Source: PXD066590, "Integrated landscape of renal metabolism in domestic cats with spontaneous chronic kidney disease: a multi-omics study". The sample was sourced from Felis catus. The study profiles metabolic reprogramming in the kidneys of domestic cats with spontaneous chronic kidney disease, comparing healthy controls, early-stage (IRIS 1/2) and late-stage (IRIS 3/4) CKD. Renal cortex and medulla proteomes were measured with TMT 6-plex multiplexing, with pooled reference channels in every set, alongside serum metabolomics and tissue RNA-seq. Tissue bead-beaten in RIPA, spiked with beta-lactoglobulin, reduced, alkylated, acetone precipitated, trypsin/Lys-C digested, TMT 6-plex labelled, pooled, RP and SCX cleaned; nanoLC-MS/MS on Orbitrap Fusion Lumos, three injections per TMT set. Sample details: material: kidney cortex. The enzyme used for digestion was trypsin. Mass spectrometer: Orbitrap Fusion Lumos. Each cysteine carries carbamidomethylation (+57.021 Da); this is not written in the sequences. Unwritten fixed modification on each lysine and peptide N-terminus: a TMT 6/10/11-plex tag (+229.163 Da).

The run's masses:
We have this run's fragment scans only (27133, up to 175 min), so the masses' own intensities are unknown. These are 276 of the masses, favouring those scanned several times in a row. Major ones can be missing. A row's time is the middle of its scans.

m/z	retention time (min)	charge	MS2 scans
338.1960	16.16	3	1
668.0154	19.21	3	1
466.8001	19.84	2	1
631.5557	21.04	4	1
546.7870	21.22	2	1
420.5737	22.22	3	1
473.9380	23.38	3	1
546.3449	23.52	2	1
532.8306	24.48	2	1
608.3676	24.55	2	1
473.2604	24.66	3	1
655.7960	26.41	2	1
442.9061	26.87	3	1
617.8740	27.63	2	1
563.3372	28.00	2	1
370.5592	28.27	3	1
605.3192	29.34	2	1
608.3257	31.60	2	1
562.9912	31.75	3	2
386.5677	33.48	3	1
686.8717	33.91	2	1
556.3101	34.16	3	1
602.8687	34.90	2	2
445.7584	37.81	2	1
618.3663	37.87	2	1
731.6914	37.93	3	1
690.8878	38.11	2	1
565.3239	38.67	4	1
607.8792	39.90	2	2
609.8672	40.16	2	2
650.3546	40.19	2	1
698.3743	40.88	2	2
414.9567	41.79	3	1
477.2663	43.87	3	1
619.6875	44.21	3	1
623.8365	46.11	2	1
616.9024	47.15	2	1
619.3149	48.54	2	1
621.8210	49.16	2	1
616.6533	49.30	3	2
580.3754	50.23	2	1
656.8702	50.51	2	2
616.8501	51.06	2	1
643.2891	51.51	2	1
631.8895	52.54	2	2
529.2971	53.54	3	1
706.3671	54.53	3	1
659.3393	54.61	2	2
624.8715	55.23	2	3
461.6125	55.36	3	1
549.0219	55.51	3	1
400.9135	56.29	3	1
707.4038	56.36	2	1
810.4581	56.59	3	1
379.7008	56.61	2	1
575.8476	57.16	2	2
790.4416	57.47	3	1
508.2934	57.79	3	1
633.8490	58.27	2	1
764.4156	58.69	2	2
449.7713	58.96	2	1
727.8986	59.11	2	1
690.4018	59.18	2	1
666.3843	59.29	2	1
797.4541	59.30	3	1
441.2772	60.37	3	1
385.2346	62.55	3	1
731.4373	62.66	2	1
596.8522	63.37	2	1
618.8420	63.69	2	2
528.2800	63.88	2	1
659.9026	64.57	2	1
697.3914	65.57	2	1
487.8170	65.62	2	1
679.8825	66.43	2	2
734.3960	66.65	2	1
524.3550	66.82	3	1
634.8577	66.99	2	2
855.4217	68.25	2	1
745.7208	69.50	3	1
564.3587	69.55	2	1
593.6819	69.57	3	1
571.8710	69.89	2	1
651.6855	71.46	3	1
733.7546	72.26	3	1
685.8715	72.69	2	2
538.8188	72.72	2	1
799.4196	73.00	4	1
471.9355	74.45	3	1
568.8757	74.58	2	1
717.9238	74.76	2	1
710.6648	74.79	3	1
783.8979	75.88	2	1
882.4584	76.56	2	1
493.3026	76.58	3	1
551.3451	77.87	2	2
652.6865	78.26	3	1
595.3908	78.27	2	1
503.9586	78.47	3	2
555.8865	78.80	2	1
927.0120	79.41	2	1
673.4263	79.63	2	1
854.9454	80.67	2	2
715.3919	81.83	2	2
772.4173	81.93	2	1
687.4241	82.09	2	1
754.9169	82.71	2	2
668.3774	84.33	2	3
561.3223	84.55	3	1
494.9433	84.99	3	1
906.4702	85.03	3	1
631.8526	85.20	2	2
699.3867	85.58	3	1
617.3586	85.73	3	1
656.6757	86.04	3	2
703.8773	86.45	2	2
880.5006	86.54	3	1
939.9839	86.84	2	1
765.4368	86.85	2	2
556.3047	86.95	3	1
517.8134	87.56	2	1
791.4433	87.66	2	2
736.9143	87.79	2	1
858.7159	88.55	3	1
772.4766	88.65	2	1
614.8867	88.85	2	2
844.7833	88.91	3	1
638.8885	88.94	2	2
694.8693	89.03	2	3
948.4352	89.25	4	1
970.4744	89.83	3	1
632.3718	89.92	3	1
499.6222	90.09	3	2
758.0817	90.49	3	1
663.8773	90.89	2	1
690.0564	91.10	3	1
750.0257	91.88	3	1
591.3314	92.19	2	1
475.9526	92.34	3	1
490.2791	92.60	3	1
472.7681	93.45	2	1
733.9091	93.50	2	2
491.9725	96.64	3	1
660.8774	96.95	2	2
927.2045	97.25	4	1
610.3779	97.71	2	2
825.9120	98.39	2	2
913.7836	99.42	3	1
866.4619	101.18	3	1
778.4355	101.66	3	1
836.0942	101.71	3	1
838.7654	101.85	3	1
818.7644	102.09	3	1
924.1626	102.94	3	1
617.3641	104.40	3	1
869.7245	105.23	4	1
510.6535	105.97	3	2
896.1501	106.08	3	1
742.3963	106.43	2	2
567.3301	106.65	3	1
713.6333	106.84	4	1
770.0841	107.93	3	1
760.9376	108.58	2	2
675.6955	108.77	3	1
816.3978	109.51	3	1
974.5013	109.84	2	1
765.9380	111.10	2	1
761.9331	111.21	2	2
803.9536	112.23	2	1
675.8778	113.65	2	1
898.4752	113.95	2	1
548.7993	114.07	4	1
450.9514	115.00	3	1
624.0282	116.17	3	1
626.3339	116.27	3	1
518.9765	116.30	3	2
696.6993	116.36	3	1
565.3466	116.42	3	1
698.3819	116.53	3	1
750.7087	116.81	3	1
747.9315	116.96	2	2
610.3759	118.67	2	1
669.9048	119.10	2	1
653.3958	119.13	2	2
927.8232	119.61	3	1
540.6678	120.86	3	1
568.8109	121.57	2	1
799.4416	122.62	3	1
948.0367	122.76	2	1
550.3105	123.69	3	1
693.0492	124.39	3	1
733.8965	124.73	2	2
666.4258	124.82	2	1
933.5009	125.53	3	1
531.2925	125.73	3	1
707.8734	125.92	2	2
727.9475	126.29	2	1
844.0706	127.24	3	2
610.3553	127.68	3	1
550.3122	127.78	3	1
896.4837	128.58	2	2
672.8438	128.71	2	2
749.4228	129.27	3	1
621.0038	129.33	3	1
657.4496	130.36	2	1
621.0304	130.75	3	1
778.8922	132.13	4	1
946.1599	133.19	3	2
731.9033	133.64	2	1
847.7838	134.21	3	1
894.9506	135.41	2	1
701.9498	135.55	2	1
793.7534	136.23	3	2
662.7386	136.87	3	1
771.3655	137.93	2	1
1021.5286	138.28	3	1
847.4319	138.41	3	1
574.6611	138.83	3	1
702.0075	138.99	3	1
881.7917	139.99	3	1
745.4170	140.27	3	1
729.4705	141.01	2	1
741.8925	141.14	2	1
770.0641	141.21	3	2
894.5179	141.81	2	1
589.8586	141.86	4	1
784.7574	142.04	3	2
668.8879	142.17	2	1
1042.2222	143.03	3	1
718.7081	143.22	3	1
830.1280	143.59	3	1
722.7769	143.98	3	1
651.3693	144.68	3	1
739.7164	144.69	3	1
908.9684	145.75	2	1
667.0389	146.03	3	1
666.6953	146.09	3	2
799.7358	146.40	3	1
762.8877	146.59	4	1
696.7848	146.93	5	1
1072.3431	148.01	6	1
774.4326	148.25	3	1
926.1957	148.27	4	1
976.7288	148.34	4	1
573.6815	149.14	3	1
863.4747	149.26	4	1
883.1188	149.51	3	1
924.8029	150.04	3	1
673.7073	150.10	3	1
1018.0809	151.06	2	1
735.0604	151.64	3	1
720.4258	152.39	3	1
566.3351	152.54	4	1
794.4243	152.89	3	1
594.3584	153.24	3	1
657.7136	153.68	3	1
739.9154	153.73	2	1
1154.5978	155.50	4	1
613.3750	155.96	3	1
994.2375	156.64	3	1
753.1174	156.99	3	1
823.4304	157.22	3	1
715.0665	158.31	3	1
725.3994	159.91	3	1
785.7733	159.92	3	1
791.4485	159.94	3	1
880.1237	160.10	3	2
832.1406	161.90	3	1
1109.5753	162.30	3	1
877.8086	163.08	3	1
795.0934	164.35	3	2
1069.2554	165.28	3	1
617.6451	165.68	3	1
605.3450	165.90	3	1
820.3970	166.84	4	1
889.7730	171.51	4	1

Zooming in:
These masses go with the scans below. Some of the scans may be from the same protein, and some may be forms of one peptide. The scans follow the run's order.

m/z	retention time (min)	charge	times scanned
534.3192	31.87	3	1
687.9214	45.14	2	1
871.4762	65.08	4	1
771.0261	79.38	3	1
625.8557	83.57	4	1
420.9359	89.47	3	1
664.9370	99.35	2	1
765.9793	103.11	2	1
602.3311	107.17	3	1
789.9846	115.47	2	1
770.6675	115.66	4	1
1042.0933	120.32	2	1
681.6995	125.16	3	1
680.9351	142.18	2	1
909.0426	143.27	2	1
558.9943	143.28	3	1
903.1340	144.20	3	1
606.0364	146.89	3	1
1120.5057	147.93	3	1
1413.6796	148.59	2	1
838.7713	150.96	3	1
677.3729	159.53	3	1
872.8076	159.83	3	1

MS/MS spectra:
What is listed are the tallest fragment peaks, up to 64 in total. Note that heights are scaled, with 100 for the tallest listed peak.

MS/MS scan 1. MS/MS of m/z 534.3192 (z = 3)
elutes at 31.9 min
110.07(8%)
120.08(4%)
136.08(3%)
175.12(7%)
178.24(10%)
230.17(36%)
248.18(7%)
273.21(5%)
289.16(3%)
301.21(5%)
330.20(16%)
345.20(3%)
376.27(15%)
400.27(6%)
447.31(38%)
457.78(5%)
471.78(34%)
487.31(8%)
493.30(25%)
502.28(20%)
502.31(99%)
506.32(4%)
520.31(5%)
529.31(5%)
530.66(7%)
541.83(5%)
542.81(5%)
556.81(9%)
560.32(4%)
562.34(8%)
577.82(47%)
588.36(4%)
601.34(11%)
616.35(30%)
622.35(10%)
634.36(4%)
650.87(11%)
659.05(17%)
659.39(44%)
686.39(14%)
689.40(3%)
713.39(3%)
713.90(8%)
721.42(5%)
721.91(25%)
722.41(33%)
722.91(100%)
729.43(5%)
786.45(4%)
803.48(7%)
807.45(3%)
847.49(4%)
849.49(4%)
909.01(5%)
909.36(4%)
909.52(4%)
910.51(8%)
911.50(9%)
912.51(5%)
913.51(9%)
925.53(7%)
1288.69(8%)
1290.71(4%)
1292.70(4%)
Annotated peaks:
mz,ion
577.82,b9^2+
659.39,y4
447.31,y2
230.17,intact tag
471.78,b7^2+
616.35,b4
493.30,y7^2+
330.20,y4^2+
376.27,y1
601.34,y9^2+
650.87,y10^2+
562.34,y3
487.31,b3
925.53,b7-NH3
400.27,b2
301.21,b1
729.43,b5
273.21,a1
588.36,a4
786.45,b6
Match: AVSELGRPDAK
Confidence in the match: firm, 99%

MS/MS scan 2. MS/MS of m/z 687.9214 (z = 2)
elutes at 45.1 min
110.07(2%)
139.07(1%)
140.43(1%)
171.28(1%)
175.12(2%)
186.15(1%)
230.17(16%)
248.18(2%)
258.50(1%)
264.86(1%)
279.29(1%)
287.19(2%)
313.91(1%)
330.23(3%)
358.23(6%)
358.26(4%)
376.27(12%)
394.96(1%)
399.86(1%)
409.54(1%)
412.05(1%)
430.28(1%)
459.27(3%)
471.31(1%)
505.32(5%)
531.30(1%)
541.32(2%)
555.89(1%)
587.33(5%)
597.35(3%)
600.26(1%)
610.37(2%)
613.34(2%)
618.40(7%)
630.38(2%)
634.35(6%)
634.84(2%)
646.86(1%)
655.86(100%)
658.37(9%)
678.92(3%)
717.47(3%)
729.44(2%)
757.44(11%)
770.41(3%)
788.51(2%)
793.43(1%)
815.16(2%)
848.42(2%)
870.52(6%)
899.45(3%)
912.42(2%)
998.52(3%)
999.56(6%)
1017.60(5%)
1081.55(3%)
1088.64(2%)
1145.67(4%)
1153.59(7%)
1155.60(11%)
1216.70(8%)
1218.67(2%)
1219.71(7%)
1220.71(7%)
Annotated peaks:
mz,ion
230.17,intact tag
376.27,y1
999.56,b8
870.52,b7
358.23,b2
505.32,y2
1017.60,y7
358.26,y1-H2O
678.92,parent-H2O^2+
330.23,a2
287.19,b1
1088.64,y8
Match: GAVVVNTEK
Confidence in the match: good, 85%
Other possibilities: WLEVLEK (speculative, 5%)
The fragments do not clearly separate these candidates.

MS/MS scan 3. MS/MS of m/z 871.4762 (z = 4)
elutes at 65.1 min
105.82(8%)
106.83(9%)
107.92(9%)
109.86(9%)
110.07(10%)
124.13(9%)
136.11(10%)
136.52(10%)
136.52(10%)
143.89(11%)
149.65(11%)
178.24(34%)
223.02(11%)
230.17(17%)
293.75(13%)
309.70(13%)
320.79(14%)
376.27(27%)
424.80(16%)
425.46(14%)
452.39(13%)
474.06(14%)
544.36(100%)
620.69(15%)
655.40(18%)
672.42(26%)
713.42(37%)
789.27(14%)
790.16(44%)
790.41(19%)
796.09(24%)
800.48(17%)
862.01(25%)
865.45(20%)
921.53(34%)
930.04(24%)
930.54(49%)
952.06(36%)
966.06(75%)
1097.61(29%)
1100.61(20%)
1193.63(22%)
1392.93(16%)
Annotated peaks:
mz,ion
544.36,y3
966.06,b15^2+
930.54,b14^2+
713.42,b10^2+
921.53,b14-H2O^2+
1097.61,y8
376.27,y1
672.42,y4
862.01,b13^2+
796.09,b20^3+
1193.63,b20^2+
1100.61,b18^2+
655.40,y4-NH3
230.17,intact tag
800.48,y5
620.69,b14^3+
110.07,imm. H
Match: GDIQPSAAVKPLSHAPGN[+0.9840]GEPEAQQPAK
Confidence in the match: good, 90%

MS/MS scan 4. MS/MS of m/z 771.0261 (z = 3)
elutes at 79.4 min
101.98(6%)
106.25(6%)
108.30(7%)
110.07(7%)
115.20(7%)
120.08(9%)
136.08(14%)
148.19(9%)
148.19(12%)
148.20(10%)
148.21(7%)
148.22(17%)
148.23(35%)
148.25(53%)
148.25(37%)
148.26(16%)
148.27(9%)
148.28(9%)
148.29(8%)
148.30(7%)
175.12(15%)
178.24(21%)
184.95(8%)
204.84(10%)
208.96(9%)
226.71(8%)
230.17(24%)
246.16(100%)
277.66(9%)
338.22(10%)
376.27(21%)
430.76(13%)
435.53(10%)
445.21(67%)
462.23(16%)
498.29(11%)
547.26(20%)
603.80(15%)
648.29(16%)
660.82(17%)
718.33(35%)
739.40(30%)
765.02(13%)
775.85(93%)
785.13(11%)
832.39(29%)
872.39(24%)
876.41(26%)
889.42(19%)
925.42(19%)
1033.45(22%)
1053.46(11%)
Annotated peaks:
mz,ion
246.16,y2
775.85,b12^2+
445.21,b6^2+
718.33,b11^2+
832.39,b13^2+
876.41,y8
230.17,intact tag
872.39,b6-NH3
1033.45,b17^2+
547.26,b8^2+
925.42,b15^2+
889.42,b6
660.82,b10^2+
462.23,y4
648.29,y6
603.80,b9^2+
175.12,y1
765.02,parent-H2O^3+
120.08,imm. F
Match: GDRSEDFGLNDDLADTDAR
Confidence in the match: firm, 99%

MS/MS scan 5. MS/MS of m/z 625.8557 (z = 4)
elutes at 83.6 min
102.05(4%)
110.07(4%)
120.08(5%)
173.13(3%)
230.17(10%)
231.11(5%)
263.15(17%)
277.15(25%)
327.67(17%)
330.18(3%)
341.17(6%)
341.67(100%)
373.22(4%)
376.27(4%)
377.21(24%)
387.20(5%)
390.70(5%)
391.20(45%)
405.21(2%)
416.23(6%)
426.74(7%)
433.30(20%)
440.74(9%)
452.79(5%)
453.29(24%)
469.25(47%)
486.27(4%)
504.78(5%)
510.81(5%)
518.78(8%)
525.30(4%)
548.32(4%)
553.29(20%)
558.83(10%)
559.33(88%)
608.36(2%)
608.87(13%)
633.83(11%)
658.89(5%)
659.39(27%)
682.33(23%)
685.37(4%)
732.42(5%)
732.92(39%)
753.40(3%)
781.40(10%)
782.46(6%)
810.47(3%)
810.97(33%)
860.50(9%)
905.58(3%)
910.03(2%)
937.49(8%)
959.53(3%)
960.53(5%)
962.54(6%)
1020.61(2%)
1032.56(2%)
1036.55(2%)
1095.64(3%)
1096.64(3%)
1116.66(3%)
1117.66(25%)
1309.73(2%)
Annotated peaks:
mz,ion
341.67,b4^2+
559.33,y6^2+
469.25,b7^2+
391.20,b5^2+
732.92,y9^2+
810.97,y11^2+
659.39,y8^2+
277.15,b3^2+
1117.66,y6
453.29,y4^2+
682.33,b4
553.29,b3
433.30,y2
608.87,y7^2+
633.83,b10-H2O^2+
230.17,intact tag
781.40,b5
440.74,b6^2+
860.50,y12^2+
518.78,b8^2+
937.49,b7
782.46,y10^2+
416.23,b2
120.08,imm. F
510.81,y5^2+
376.27,y1
373.22,y6^3+
102.05,imm. E
685.37,int PDKD
525.30,a3
548.32,y3
110.07,imm. H
753.40,a5
905.58,y4
910.03,y13^2+
1036.55,b8
405.21,int GVFT
1020.61,y5
Match: EGHEVVGVFTVPDKDGK
Confidence in the match: firm, 99%

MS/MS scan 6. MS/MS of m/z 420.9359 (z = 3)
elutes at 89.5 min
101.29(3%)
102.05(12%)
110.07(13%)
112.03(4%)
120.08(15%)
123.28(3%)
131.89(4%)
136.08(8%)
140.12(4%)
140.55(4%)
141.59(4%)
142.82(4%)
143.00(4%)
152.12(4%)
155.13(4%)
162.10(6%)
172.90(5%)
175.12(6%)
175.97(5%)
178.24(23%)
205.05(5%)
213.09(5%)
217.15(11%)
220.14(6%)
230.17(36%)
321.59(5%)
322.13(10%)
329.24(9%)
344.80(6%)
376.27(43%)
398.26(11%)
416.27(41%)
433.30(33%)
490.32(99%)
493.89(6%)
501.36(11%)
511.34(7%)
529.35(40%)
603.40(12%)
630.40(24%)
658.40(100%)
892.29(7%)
Annotated peaks:
mz,ion
658.40,b4
490.32,y3
376.27,y1
416.27,b2
529.35,b3
230.17,intact tag
433.30,y2
630.40,a4
603.40,y4
102.05,imm. E
398.26,b2-H2O
501.36,a3
217.15,y2^2+
329.24,b1
511.34,b3-H2O
Match: VSLELGGK
Confidence in the match: firm, 99%

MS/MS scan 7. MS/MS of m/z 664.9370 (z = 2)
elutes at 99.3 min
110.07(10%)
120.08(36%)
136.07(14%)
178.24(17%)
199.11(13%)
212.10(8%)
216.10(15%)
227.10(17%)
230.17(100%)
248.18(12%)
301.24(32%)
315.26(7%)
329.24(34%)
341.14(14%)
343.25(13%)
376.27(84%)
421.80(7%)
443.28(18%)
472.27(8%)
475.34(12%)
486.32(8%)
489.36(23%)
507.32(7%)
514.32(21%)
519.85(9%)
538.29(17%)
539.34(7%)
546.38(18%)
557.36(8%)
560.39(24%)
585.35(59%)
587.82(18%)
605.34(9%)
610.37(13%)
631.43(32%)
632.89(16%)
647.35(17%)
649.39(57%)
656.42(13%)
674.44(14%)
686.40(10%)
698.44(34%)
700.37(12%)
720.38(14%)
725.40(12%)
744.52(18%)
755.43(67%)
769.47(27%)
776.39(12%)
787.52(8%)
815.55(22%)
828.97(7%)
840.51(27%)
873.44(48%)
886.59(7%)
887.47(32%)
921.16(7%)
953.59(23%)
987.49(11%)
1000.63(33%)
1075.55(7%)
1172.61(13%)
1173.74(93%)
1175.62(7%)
Annotated peaks:
mz,ion
230.17,intact tag
376.27,y1
329.24,b1
1000.63,y7
301.24,a1
840.51,b6
769.47,b5
560.39,y3
953.59,b7
489.36,y2
674.44,y4
656.42,parent-NH3^2+
Match: VLVNNALK
Confidence in the match: firm, 99%

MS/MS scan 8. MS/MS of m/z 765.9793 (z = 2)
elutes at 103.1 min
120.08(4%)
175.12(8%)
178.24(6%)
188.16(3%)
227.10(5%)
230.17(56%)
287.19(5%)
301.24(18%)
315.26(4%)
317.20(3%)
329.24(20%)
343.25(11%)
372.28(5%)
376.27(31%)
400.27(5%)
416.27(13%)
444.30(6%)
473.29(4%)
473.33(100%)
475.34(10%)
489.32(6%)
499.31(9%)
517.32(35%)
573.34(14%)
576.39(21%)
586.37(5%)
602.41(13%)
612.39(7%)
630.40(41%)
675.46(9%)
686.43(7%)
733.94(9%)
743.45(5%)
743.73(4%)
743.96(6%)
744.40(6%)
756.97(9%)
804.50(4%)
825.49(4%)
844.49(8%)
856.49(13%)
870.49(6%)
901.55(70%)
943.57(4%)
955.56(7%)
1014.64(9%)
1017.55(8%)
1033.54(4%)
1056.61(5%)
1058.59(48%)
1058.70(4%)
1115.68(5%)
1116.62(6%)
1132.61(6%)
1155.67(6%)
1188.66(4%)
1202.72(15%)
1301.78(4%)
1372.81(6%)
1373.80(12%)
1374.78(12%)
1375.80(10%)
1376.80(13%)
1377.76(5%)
Annotated peaks:
mz,ion
901.55,y6
230.17,intact tag
630.40,b4
517.32,b3
376.27,y1
576.39,y3
329.24,b1
301.24,a1
1202.72,y9
416.27,b2
602.41,a4
856.49,b6
475.34,y2
1014.64,y7
675.46,y4
499.31,b3-H2O
756.97,parent-H2O^2+
955.56,b7
612.39,b4-H2O
489.32,a3
1155.67,b9
1056.61,b8
227.10,int PE
1115.68,y8
804.50,y5
Match: VSTLPEVTVK
Confidence in the match: firm, 99%

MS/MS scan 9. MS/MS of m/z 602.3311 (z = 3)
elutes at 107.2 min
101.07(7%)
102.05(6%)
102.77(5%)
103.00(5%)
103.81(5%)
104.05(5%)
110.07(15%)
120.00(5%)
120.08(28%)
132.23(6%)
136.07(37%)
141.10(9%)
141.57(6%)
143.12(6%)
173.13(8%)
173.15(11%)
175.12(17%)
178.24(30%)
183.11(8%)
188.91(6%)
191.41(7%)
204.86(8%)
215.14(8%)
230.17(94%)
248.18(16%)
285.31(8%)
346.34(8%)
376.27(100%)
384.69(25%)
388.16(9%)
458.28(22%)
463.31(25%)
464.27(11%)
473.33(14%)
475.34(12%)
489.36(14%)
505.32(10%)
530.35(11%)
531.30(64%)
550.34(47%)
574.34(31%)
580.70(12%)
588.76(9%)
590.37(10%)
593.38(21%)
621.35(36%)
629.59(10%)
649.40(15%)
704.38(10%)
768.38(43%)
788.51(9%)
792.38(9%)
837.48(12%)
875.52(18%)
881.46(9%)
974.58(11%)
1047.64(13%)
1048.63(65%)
Annotated peaks:
mz,ion
376.27,y1
230.17,intact tag
550.34,y3
768.38,b4
136.07,imm. Y
621.35,b3
463.31,y2
458.28,b2
649.40,y4
837.48,y6
704.38,b4-CH4SO
881.46,b5
104.05,imm. M
Match: DIYM[+15.9949]LSSTVSSK
Confidence in the match: firm, 99%

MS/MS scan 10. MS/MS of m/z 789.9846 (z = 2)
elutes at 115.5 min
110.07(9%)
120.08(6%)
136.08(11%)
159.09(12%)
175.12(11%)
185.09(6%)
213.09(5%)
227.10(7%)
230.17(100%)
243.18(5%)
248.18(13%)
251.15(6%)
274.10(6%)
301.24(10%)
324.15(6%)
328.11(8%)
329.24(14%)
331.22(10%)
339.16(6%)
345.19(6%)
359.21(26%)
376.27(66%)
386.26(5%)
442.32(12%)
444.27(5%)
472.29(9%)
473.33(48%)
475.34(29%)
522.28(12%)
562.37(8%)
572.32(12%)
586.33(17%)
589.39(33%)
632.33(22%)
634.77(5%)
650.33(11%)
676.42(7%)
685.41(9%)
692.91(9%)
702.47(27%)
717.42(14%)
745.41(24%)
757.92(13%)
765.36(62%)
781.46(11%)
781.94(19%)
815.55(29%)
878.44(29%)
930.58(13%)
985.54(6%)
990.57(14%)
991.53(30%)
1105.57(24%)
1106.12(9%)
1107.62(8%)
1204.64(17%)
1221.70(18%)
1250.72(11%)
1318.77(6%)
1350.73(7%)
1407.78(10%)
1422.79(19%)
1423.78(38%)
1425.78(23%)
Annotated peaks:
mz,ion
230.17,intact tag
376.27,y1
589.39,b3
475.34,y2
702.47,y5
329.24,b1
990.57,y8
442.32,b2
1250.72,y10
301.24,a1
676.42,b4
120.08,imm. F
Match: VLFSSNGGIVK
Confidence in the match: firm, 99%

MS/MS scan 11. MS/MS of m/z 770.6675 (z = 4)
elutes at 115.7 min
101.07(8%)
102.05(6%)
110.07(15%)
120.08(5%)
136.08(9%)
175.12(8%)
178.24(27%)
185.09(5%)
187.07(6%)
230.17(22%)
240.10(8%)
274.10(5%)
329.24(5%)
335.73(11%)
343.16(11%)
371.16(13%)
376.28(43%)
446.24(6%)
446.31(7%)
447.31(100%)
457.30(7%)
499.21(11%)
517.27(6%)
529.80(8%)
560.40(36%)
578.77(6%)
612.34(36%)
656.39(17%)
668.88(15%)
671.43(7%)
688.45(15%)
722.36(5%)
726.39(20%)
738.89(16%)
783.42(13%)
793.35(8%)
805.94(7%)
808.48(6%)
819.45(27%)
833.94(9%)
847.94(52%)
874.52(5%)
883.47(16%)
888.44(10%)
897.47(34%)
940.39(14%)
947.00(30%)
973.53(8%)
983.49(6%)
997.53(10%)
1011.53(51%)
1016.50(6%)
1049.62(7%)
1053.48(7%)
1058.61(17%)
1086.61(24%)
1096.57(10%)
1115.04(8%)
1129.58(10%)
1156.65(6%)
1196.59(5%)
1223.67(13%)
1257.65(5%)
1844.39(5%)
Annotated peaks:
mz,ion
447.31,y2
847.94,b13^2+
1011.53,b16^2+
376.28,y1
612.34,b9^2+
560.40,y3
897.47,b14^2+
947.00,b15^2+
819.45,b5
1086.61,b8
230.17,intact tag
726.39,b11^2+
1058.61,y8
656.39,b4
688.45,y4
668.88,b10^2+
110.07,imm. H
371.16,int EPSG
783.42,b12^2+
1223.67,b9
499.21,int PSGEQ
343.16,int IN[+0.9840]N
997.53,y16^2+
136.08,imm. Y
101.07,imm. Q
529.80,y8^2+
973.53,b7
671.43,y4-NH3
457.30,b2
805.94,y13-H2O^2+
187.07,int GE
102.05,imm. E
185.09,int PS
329.24,b1
874.52,y6
274.10,int SGE
Match: VQAQYPGIHIN[+0.9840]NEVVEPSGEQIAK
Confidence in the match: good, 90%
Other possibilities: VQAQYPGIHINN[+0.9840]EVVEPSGEQIAK (speculative, 10%)
The fragments leave the site open.

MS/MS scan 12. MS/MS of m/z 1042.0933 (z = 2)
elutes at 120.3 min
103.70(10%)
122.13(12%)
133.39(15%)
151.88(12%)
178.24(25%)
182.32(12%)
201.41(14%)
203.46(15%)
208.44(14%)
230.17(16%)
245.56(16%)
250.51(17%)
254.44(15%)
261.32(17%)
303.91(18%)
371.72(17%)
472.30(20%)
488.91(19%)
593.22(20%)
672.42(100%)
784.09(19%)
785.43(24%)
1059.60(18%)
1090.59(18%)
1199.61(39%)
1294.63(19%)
Annotated peaks:
mz,ion
672.42,y4
1199.61,b9
785.43,b5
472.30,b2
230.17,intact tag
Match: LEQGQAIDDLVPAQK
Confidence in the match: good, 90%

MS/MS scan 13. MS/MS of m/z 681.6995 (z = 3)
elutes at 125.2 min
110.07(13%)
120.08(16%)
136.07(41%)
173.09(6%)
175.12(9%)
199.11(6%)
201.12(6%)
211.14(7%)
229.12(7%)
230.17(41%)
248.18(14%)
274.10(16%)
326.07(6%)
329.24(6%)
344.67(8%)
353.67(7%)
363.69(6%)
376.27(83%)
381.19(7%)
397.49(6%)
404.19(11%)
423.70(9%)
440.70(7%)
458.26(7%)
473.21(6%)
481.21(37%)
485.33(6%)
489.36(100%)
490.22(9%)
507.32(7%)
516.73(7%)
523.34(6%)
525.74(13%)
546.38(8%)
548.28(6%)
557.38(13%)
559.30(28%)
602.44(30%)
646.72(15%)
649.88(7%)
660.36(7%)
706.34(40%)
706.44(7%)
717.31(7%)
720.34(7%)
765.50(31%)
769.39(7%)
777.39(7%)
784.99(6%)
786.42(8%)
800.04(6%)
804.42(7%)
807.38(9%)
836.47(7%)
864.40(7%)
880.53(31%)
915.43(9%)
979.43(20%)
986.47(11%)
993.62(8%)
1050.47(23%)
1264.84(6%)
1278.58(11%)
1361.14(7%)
Annotated peaks:
mz,ion
489.36,y2
376.27,y1
136.07,imm. Y
230.17,intact tag
706.34,b5
765.50,y4
880.53,y5
602.44,y3
559.30,b4
1050.47,b9
979.43,b8
274.10,int TGD
1278.58,b11
986.47,b9-CH4SO
915.43,b8-CH4SO
807.38,b6
993.62,y6
660.36,parent-CH4SO^3+
458.26,b3
229.12,int ID
864.40,b7
201.12,int ID-CO
Match: GGNTM[+15.9949]TGDAIDYLIK
Confidence in the match: firm, 99%

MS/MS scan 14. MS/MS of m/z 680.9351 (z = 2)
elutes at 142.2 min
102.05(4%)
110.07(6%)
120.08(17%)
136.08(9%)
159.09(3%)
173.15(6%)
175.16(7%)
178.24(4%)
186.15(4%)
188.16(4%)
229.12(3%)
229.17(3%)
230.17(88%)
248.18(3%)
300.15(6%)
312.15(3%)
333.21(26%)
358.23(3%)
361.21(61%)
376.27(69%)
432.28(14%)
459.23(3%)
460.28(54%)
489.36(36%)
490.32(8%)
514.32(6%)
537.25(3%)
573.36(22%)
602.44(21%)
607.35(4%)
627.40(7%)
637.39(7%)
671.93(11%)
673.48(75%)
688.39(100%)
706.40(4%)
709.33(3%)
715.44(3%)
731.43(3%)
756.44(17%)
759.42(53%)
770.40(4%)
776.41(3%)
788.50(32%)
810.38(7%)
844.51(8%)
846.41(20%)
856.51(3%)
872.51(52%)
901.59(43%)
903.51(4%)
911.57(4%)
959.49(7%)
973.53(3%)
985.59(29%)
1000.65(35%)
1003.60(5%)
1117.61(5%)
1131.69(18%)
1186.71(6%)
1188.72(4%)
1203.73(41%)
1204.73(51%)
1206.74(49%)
Annotated peaks:
mz,ion
688.39,b4
230.17,intact tag
673.48,y4
376.27,y1
361.21,b1
460.28,b2
759.42,b5
872.51,b6
901.59,y6
489.36,y2
1000.65,y7
788.50,y5
985.59,b7
333.21,a1
573.36,b3
602.44,y3
432.28,a2
671.93,parent-H2O^2+
844.51,a6
300.15,int LDA
731.43,a5
229.12,int LD
Match: MVLDALIK
Confidence in the match: firm, 99%

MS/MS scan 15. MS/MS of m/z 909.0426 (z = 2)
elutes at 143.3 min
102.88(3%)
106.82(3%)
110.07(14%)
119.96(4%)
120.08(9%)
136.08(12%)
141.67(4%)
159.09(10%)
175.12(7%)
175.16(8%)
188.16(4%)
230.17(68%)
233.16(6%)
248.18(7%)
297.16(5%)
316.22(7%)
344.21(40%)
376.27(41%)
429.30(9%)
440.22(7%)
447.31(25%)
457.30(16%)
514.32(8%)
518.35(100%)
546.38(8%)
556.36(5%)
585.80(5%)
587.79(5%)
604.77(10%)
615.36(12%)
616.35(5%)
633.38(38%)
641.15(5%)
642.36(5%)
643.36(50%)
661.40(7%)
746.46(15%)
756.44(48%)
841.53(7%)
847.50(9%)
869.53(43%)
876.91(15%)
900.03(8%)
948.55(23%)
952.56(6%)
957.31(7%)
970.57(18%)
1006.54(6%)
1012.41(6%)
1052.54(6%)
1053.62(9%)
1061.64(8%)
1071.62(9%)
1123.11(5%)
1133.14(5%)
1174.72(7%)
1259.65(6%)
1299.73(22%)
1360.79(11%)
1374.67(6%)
Annotated peaks:
mz,ion
518.35,y3
230.17,intact tag
643.36,b4
756.44,b5
869.53,b6
376.27,y1
344.21,b1
633.38,y4
447.31,y2
948.55,y7
1299.73,b10
970.57,b7
457.30,b2
746.46,y5
615.36,y4-H2O
1360.79,y11
429.30,a2
1053.62,b8-H2O
1071.62,b8
847.50,y6
514.32,b3
1061.64,y8
900.03,parent-H2O^2+
1174.72,y9
316.22,a1
841.53,a6
952.56,b7-H2O
616.35,y4-NH3
Match: NLGELITTLN[+0.9840]AAK
Confidence in the match: firm, 99%

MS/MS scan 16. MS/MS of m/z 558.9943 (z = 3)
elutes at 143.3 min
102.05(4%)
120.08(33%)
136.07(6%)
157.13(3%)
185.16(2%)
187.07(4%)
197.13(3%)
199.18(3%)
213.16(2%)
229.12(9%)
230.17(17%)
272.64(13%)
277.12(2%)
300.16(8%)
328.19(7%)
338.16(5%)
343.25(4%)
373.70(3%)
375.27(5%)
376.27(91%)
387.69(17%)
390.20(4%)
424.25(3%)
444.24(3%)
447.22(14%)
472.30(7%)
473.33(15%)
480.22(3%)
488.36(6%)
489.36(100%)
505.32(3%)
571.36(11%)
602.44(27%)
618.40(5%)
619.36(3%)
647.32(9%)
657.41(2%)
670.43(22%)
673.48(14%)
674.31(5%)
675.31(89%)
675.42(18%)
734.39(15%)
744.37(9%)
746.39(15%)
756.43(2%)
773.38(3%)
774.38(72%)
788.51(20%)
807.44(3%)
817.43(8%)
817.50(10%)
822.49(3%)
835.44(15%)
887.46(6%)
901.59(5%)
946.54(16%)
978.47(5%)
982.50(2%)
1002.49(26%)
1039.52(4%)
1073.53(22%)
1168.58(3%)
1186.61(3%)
Relative to scan 14, this peptide measures about 314.11 Da heavier. Shared peaks include scan 14's y1, y2, y3, y4, y5 and y6. Shifted by that mass: that scan's b1 to 675.31 (b4 here), b2 to 774.38 (b5 here), b3 to 887.46 (b6 here), b4 to 1002.49 (b7 here), b5 to 1073.53 (b8 here).
Annotated peaks:
mz,ion
489.36,y2
376.27,y1
675.31,b4
774.38,b5
602.44,y3
1002.49,b7
1073.53,b8
788.51,y5
230.17,intact tag
746.39,a5
447.22,b2
673.48,y4
647.32,a4
229.12,int LD
300.16,int LDA
328.19,int VLD
887.46,b6
901.59,y6
390.20,b1
187.07,int DA
1186.61,b9
185.16,int VL-CO
213.16,int VL
Match: CGPMVLDALIK
Confidence in the match: firm, 99%

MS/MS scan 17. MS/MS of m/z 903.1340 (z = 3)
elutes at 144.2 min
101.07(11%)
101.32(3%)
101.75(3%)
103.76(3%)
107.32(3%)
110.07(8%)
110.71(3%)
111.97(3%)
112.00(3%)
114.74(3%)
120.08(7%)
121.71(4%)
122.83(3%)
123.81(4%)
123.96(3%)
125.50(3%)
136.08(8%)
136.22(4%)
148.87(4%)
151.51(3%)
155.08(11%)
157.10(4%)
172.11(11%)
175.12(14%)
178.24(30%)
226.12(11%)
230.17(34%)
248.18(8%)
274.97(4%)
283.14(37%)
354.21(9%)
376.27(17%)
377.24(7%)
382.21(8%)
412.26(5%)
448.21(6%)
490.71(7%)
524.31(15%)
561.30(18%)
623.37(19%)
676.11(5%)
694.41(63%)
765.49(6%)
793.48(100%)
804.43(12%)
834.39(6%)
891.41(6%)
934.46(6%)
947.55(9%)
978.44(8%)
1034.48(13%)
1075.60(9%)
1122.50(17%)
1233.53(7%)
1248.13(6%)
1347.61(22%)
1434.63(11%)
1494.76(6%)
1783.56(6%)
Annotated peaks:
mz,ion
793.48,b5
694.41,b4
283.14,int PGQ
230.17,intact tag
1347.61,y14
623.37,b3
561.30,y5
1122.50,y12
524.31,b2
175.12,y1
226.12,int PQ
1434.63,y15
155.08,int PG
101.07,imm. Q
947.55,b7
1075.60,b8
382.21,int VPGQ
978.44,y10
1233.53,y13-NH3
377.24,b1
120.08,imm. F
891.41,y9
765.49,a5
834.39,y8
448.21,y4
Match: FFVAVPGQVVSPQSGSGGTDLTGDR
Confidence in the match: firm, 99%

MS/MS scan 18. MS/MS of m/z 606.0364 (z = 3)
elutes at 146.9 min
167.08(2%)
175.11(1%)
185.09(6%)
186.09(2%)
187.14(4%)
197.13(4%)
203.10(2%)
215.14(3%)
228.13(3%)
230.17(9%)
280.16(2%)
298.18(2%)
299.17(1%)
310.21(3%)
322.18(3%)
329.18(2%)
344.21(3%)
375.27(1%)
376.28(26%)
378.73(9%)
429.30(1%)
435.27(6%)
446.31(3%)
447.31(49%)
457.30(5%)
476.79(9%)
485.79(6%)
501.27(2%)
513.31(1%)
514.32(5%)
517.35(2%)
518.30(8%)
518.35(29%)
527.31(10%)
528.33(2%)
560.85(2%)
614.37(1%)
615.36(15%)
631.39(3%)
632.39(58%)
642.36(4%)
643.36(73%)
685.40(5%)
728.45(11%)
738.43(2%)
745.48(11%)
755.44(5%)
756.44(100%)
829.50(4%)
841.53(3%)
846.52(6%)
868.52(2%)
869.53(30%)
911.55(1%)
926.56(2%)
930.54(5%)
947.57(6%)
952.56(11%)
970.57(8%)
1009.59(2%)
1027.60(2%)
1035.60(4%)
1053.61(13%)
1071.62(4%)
Compared with scan 15, the neutral mass is about 0.98 Da lighter. Shared peaks include that scan's b4, b5, b6, b7, b8, y1, y2 and y3. Moved by the same mass: that scan's y4 to 632.39, y5 to 745.48, y6 to 846.52, y7 to 947.57.
Annotated peaks:
mz,ion
756.44,b5
643.36,b4
632.39,y4
447.31,y2
869.53,b6
518.35,y3
376.28,y1
615.36,y4-NH3
1053.61,b8-H2O
728.45,y5-NH3
745.48,y5
952.56,b7-H2O
230.17,intact tag
970.57,b7
846.52,y6
185.09,int TT-H2O
947.57,y7
514.32,b3
457.30,b2
930.54,y7-NH3
187.14,int IT-CO
1071.62,b8
829.50,y6-NH3
197.13,int IT-H2O
215.14,int IT
841.53,a6
344.21,b1
228.13,int LN
186.09,int NA
203.10,int TT
738.43,b5-H2O
329.18,int TLN
429.30,a2
175.11,int TT-CO
299.17,int LNA
Match: NLGELITTLNAAK
Confidence in the match: firm, 99%

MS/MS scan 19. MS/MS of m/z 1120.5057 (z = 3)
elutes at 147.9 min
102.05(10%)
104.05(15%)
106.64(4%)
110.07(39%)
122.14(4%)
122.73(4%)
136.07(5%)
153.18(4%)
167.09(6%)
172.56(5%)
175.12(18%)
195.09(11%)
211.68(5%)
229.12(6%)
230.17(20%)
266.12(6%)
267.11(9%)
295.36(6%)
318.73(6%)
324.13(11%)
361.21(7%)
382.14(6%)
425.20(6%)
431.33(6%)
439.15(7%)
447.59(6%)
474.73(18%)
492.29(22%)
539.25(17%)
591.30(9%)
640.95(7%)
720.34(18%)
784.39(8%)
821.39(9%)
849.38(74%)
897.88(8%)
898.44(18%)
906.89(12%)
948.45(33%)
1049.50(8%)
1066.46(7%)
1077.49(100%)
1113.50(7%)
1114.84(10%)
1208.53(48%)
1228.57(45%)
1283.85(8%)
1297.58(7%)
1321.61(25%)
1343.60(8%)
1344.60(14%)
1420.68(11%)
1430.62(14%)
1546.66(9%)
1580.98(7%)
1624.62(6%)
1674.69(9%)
Annotated peaks:
mz,ion
1077.49,b7
849.38,b5
1208.53,b8
1228.57,y10
110.07,imm. H
948.45,b6
1321.61,b9
492.29,y4
230.17,intact tag
720.34,b4
898.44,y7
175.12,y1
104.05,imm. M
1344.60,y11 iso1
1430.62,y12
195.09,int GH
1420.68,b10
324.13,int GHE
102.05,imm. E
267.11,int HE
1674.69,y14
821.39,a5
591.30,b3
1343.60,y11
784.39,y6
1049.50,a7
439.15,int GHED
1066.46,b17^2+
361.21,b1
167.09,int GH-CO
229.12,int EV
382.14,int HED
266.12,int AGH
136.07,imm. Y
Match: MTEEEVEMLVAGHEDSN[+0.9840]GCINYEAFVR
Confidence in the match: firm, 99%

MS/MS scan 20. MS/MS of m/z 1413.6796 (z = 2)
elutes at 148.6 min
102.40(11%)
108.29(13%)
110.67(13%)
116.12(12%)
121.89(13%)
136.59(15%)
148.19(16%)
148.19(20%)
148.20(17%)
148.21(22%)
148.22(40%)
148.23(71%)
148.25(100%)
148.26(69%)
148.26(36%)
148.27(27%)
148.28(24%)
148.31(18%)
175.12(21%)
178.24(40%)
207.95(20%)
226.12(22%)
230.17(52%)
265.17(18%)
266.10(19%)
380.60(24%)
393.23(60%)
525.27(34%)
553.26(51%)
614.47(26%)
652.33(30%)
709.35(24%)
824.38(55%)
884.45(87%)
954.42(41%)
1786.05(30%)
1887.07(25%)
Annotated peaks:
mz,ion
884.45,y8
393.23,b1
824.38,b5
230.17,intact tag
553.26,b2
525.27,a2
652.33,b3
709.35,b4
175.12,y1
Match: YCVGDEVSMADLCLVPQVANAER via the M+1 peak
Confidence in the match: good, 90%

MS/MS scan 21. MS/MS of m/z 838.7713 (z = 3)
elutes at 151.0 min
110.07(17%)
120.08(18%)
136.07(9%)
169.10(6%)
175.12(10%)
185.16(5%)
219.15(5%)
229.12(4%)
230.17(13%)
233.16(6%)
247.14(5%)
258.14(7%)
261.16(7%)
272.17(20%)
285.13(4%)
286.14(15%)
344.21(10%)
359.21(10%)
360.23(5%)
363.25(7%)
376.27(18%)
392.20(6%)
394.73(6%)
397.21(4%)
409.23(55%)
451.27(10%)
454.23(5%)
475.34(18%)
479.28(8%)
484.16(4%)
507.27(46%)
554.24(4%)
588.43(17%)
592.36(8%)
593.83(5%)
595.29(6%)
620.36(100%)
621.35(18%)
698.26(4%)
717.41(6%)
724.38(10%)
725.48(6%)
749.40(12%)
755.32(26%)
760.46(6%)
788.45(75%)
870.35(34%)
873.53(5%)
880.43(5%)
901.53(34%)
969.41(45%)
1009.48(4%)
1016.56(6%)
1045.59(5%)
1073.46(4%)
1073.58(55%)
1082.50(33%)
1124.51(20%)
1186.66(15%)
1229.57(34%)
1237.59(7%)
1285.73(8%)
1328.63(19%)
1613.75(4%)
Annotated peaks:
mz,ion
620.36,b3
788.45,b5
409.23,y3
1073.58,b8
507.27,b2
969.41,y8
1229.57,y10
870.35,y7
901.53,b6
1082.50,y9
755.32,y6
272.17,y2
1328.63,y11
621.35,b3 iso1
120.08,imm. F
110.07,imm. H
286.14,int IN[+0.9840]G
1186.66,b9
230.17,intact tag
175.12,y1
344.21,b1
136.07,imm. Y
1285.73,b10
592.36,a3
479.28,a2
261.16,int FL
392.20,y3-NH3
169.10,int PA
1016.56,b7
233.16,int FL-CO
760.46,a5
595.29,y5
717.41,b4
219.15,int VF-CO
873.53,a6
454.23,int PAIN[+0.9840]G
247.14,int VF
360.23,int IVF
1045.59,a8
397.21,int PAIN[+0.9840]
484.16,int CADH
229.12,int IN[+0.9840]
Match: NYLPAIN[+0.9840]GIVFLVDCADHPR
Confidence in the match: firm, 99%

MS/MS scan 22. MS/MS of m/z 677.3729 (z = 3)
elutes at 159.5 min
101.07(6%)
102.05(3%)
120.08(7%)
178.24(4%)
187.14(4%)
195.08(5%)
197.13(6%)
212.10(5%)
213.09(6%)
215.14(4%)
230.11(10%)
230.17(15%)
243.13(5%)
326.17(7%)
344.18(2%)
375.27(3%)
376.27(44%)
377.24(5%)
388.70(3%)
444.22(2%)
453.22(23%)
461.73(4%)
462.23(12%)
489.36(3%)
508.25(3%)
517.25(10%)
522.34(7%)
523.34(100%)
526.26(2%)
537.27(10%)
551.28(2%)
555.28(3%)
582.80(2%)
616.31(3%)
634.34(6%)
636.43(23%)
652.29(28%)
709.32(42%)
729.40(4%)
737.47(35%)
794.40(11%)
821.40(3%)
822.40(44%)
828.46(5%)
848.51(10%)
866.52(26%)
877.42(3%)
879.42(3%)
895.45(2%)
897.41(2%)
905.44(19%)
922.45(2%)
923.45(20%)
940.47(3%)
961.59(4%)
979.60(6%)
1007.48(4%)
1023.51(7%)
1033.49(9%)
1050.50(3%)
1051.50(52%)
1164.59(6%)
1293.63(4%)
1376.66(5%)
Annotated peaks:
mz,ion
523.34,y2
1051.50,b7
822.40,b5
376.27,y1
709.32,b4
737.47,y4
652.29,b3
866.52,y5
636.43,y3
923.45,b6
905.44,b6-H2O
230.17,intact tag
794.40,a5
230.11,int TQ
537.27,b2
848.51,y5-H2O
1033.49,b7-H2O
326.17,int IET-H2O
120.08,imm. F
1023.51,a7
101.07,imm. Q
979.60,y6
197.13,int LT-H2O
1164.59,b8
212.10,int TQ-H2O
243.13,int IE
377.24,b1
1376.66,b10-H2O
187.14,int LT-CO
215.14,int LT
1293.63,b9
961.59,y6-H2O
102.05,imm. E
895.45,a6
344.18,int IET
Match: FCN[+0.9840]GLTQIETLFK
Confidence in the match: firm, 99%

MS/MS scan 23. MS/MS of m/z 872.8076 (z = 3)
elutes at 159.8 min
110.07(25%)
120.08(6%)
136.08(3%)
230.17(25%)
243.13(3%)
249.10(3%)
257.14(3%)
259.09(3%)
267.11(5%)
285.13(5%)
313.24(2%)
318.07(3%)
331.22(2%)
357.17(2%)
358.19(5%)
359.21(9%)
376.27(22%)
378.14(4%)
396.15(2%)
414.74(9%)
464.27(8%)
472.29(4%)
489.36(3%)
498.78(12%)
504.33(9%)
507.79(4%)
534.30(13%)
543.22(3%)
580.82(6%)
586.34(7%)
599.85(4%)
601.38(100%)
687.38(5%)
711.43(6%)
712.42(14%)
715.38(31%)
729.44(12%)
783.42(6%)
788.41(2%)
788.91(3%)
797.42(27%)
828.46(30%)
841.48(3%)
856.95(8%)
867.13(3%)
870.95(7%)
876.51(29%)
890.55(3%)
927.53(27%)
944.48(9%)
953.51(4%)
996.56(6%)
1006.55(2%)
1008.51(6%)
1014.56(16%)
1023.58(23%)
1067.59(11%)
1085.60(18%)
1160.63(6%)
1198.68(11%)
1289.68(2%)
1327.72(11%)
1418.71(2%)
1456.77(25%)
Annotated peaks:
mz,ion
601.38,y3
715.38,b4
828.46,b5
876.51,y5
797.42,b12^2+
927.53,b6
110.07,imm. H
1456.77,b11
230.17,intact tag
1023.58,y6
376.27,y1
1085.60,b8
1014.56,b7
712.42,y4-NH3
729.44,y4
1198.68,b9
1327.72,b10
1067.59,b8-H2O
359.21,b1
504.33,y2
944.48,b14^2+
870.95,b13^2+
586.34,b3
996.56,b7-H2O
1008.51,b15^2+
1160.63,y7
120.08,imm. F
580.82,y7^2+
711.43,y4-H2O
285.13,int HF
687.38,a4
267.11,int EH
472.29,b2
378.14,int EEH-H2O
257.14,int HF-CO
243.13,int EL
249.10,int EH-H2O
543.22,int EEHF
259.09,int EE
867.13,parent-NH3^3+
788.91,b12-H2O^2+ iso1
1006.55,y6-NH3
788.41,b12-H2O^2+
331.22,a1
357.17,int LNE
1418.71,y9
1289.68,y8
396.15,int EEH
Match: ELNELVSAIEEHFFQPQK
Confidence in the match: firm, 99%

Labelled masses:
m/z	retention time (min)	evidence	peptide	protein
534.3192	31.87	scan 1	AVSELGRPDAK	HLA-DRB1
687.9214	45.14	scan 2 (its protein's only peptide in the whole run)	GAVVVNTEK	HMGXB3 (rests on one peptide)
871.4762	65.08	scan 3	GDIQPSAAVKPLSHAPGN[+0.9840]GEPEAQQPAK	ANXA13
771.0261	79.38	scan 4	GDRSEDFGLNDDLADTDAR	ANXA1
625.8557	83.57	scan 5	EGHEVVGVFTVPDKDGK	ALDH1L1
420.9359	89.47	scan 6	VSLELGGK	ALDH1L1
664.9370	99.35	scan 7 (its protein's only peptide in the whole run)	VLVNNALK	SUN1 (rests on one peptide)
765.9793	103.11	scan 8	VSTLPEVTVK	Cathepsin D (A0ABI7W5T3)
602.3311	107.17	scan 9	DIYM[+15.9949]LSSTVSSK	PGM2
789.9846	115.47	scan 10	VLFSSNGGIVK	PTBP1
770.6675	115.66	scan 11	VQAQYPGIHIN[+0.9840]NEVVEPSGEQIAK (site uncertain)	HNMT
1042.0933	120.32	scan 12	LEQGQAIDDLVPAQK	CKB
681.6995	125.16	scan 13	GGNTM[+15.9949]TGDAIDYLIK	COL12A1
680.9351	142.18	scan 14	MVLDALIK	SDHB
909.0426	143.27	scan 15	NLGELITTLN[+0.9840]AAK	USP5
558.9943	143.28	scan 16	CGPMVLDALIK	SDHB
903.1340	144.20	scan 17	FFVAVPGQVVSPQSGSGGTDLTGDR	SPAG9
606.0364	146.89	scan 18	NLGELITTLNAAK	USP5
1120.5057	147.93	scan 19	MTEEEVEMLVAGHEDSN[+0.9840]GCINYEAFVR	a variant or close relative of MYL6B
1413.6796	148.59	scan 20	YCVGDEVSMADLCLVPQVANAER via the M+1 peak	GSTZ1
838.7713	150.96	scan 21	NYLPAIN[+0.9840]GIVFLVDCADHPR	SAR1A
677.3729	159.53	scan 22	FCN[+0.9840]GLTQIETLFK	CKB
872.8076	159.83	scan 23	ELNELVSAIEEHFFQPQK	PGM2

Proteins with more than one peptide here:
- Scans 5 and 6: 2 peptides of 10-formyltetrahydrofolate dehydrogenase (ALDH1L1, A0ABI7XFW3). These scans cover residues 22-38 and 670-677 of its 902 residues.
- Scans 9 and 23: 2 peptides of Phosphoglucomutase 2 (PGM2, A0ABI7YVM4). These scans cover residues 371-382 and 587-604 of its 612 residues.
- Scans 12 and 22: 2 peptides of Creatine kinase B-type (CKB, A0ABI7XBY7). These scans cover residues 336-348 and 450-464 of its 464 residues.
- Scans 14 and 16: 2 peptides of Succinate dehydrogenase [ubiquinone] iron-sulfur subunit, mitochondrial (SDHB, A0ABI7ZAK4). These scans cover residues 69-79 of its 296 residues.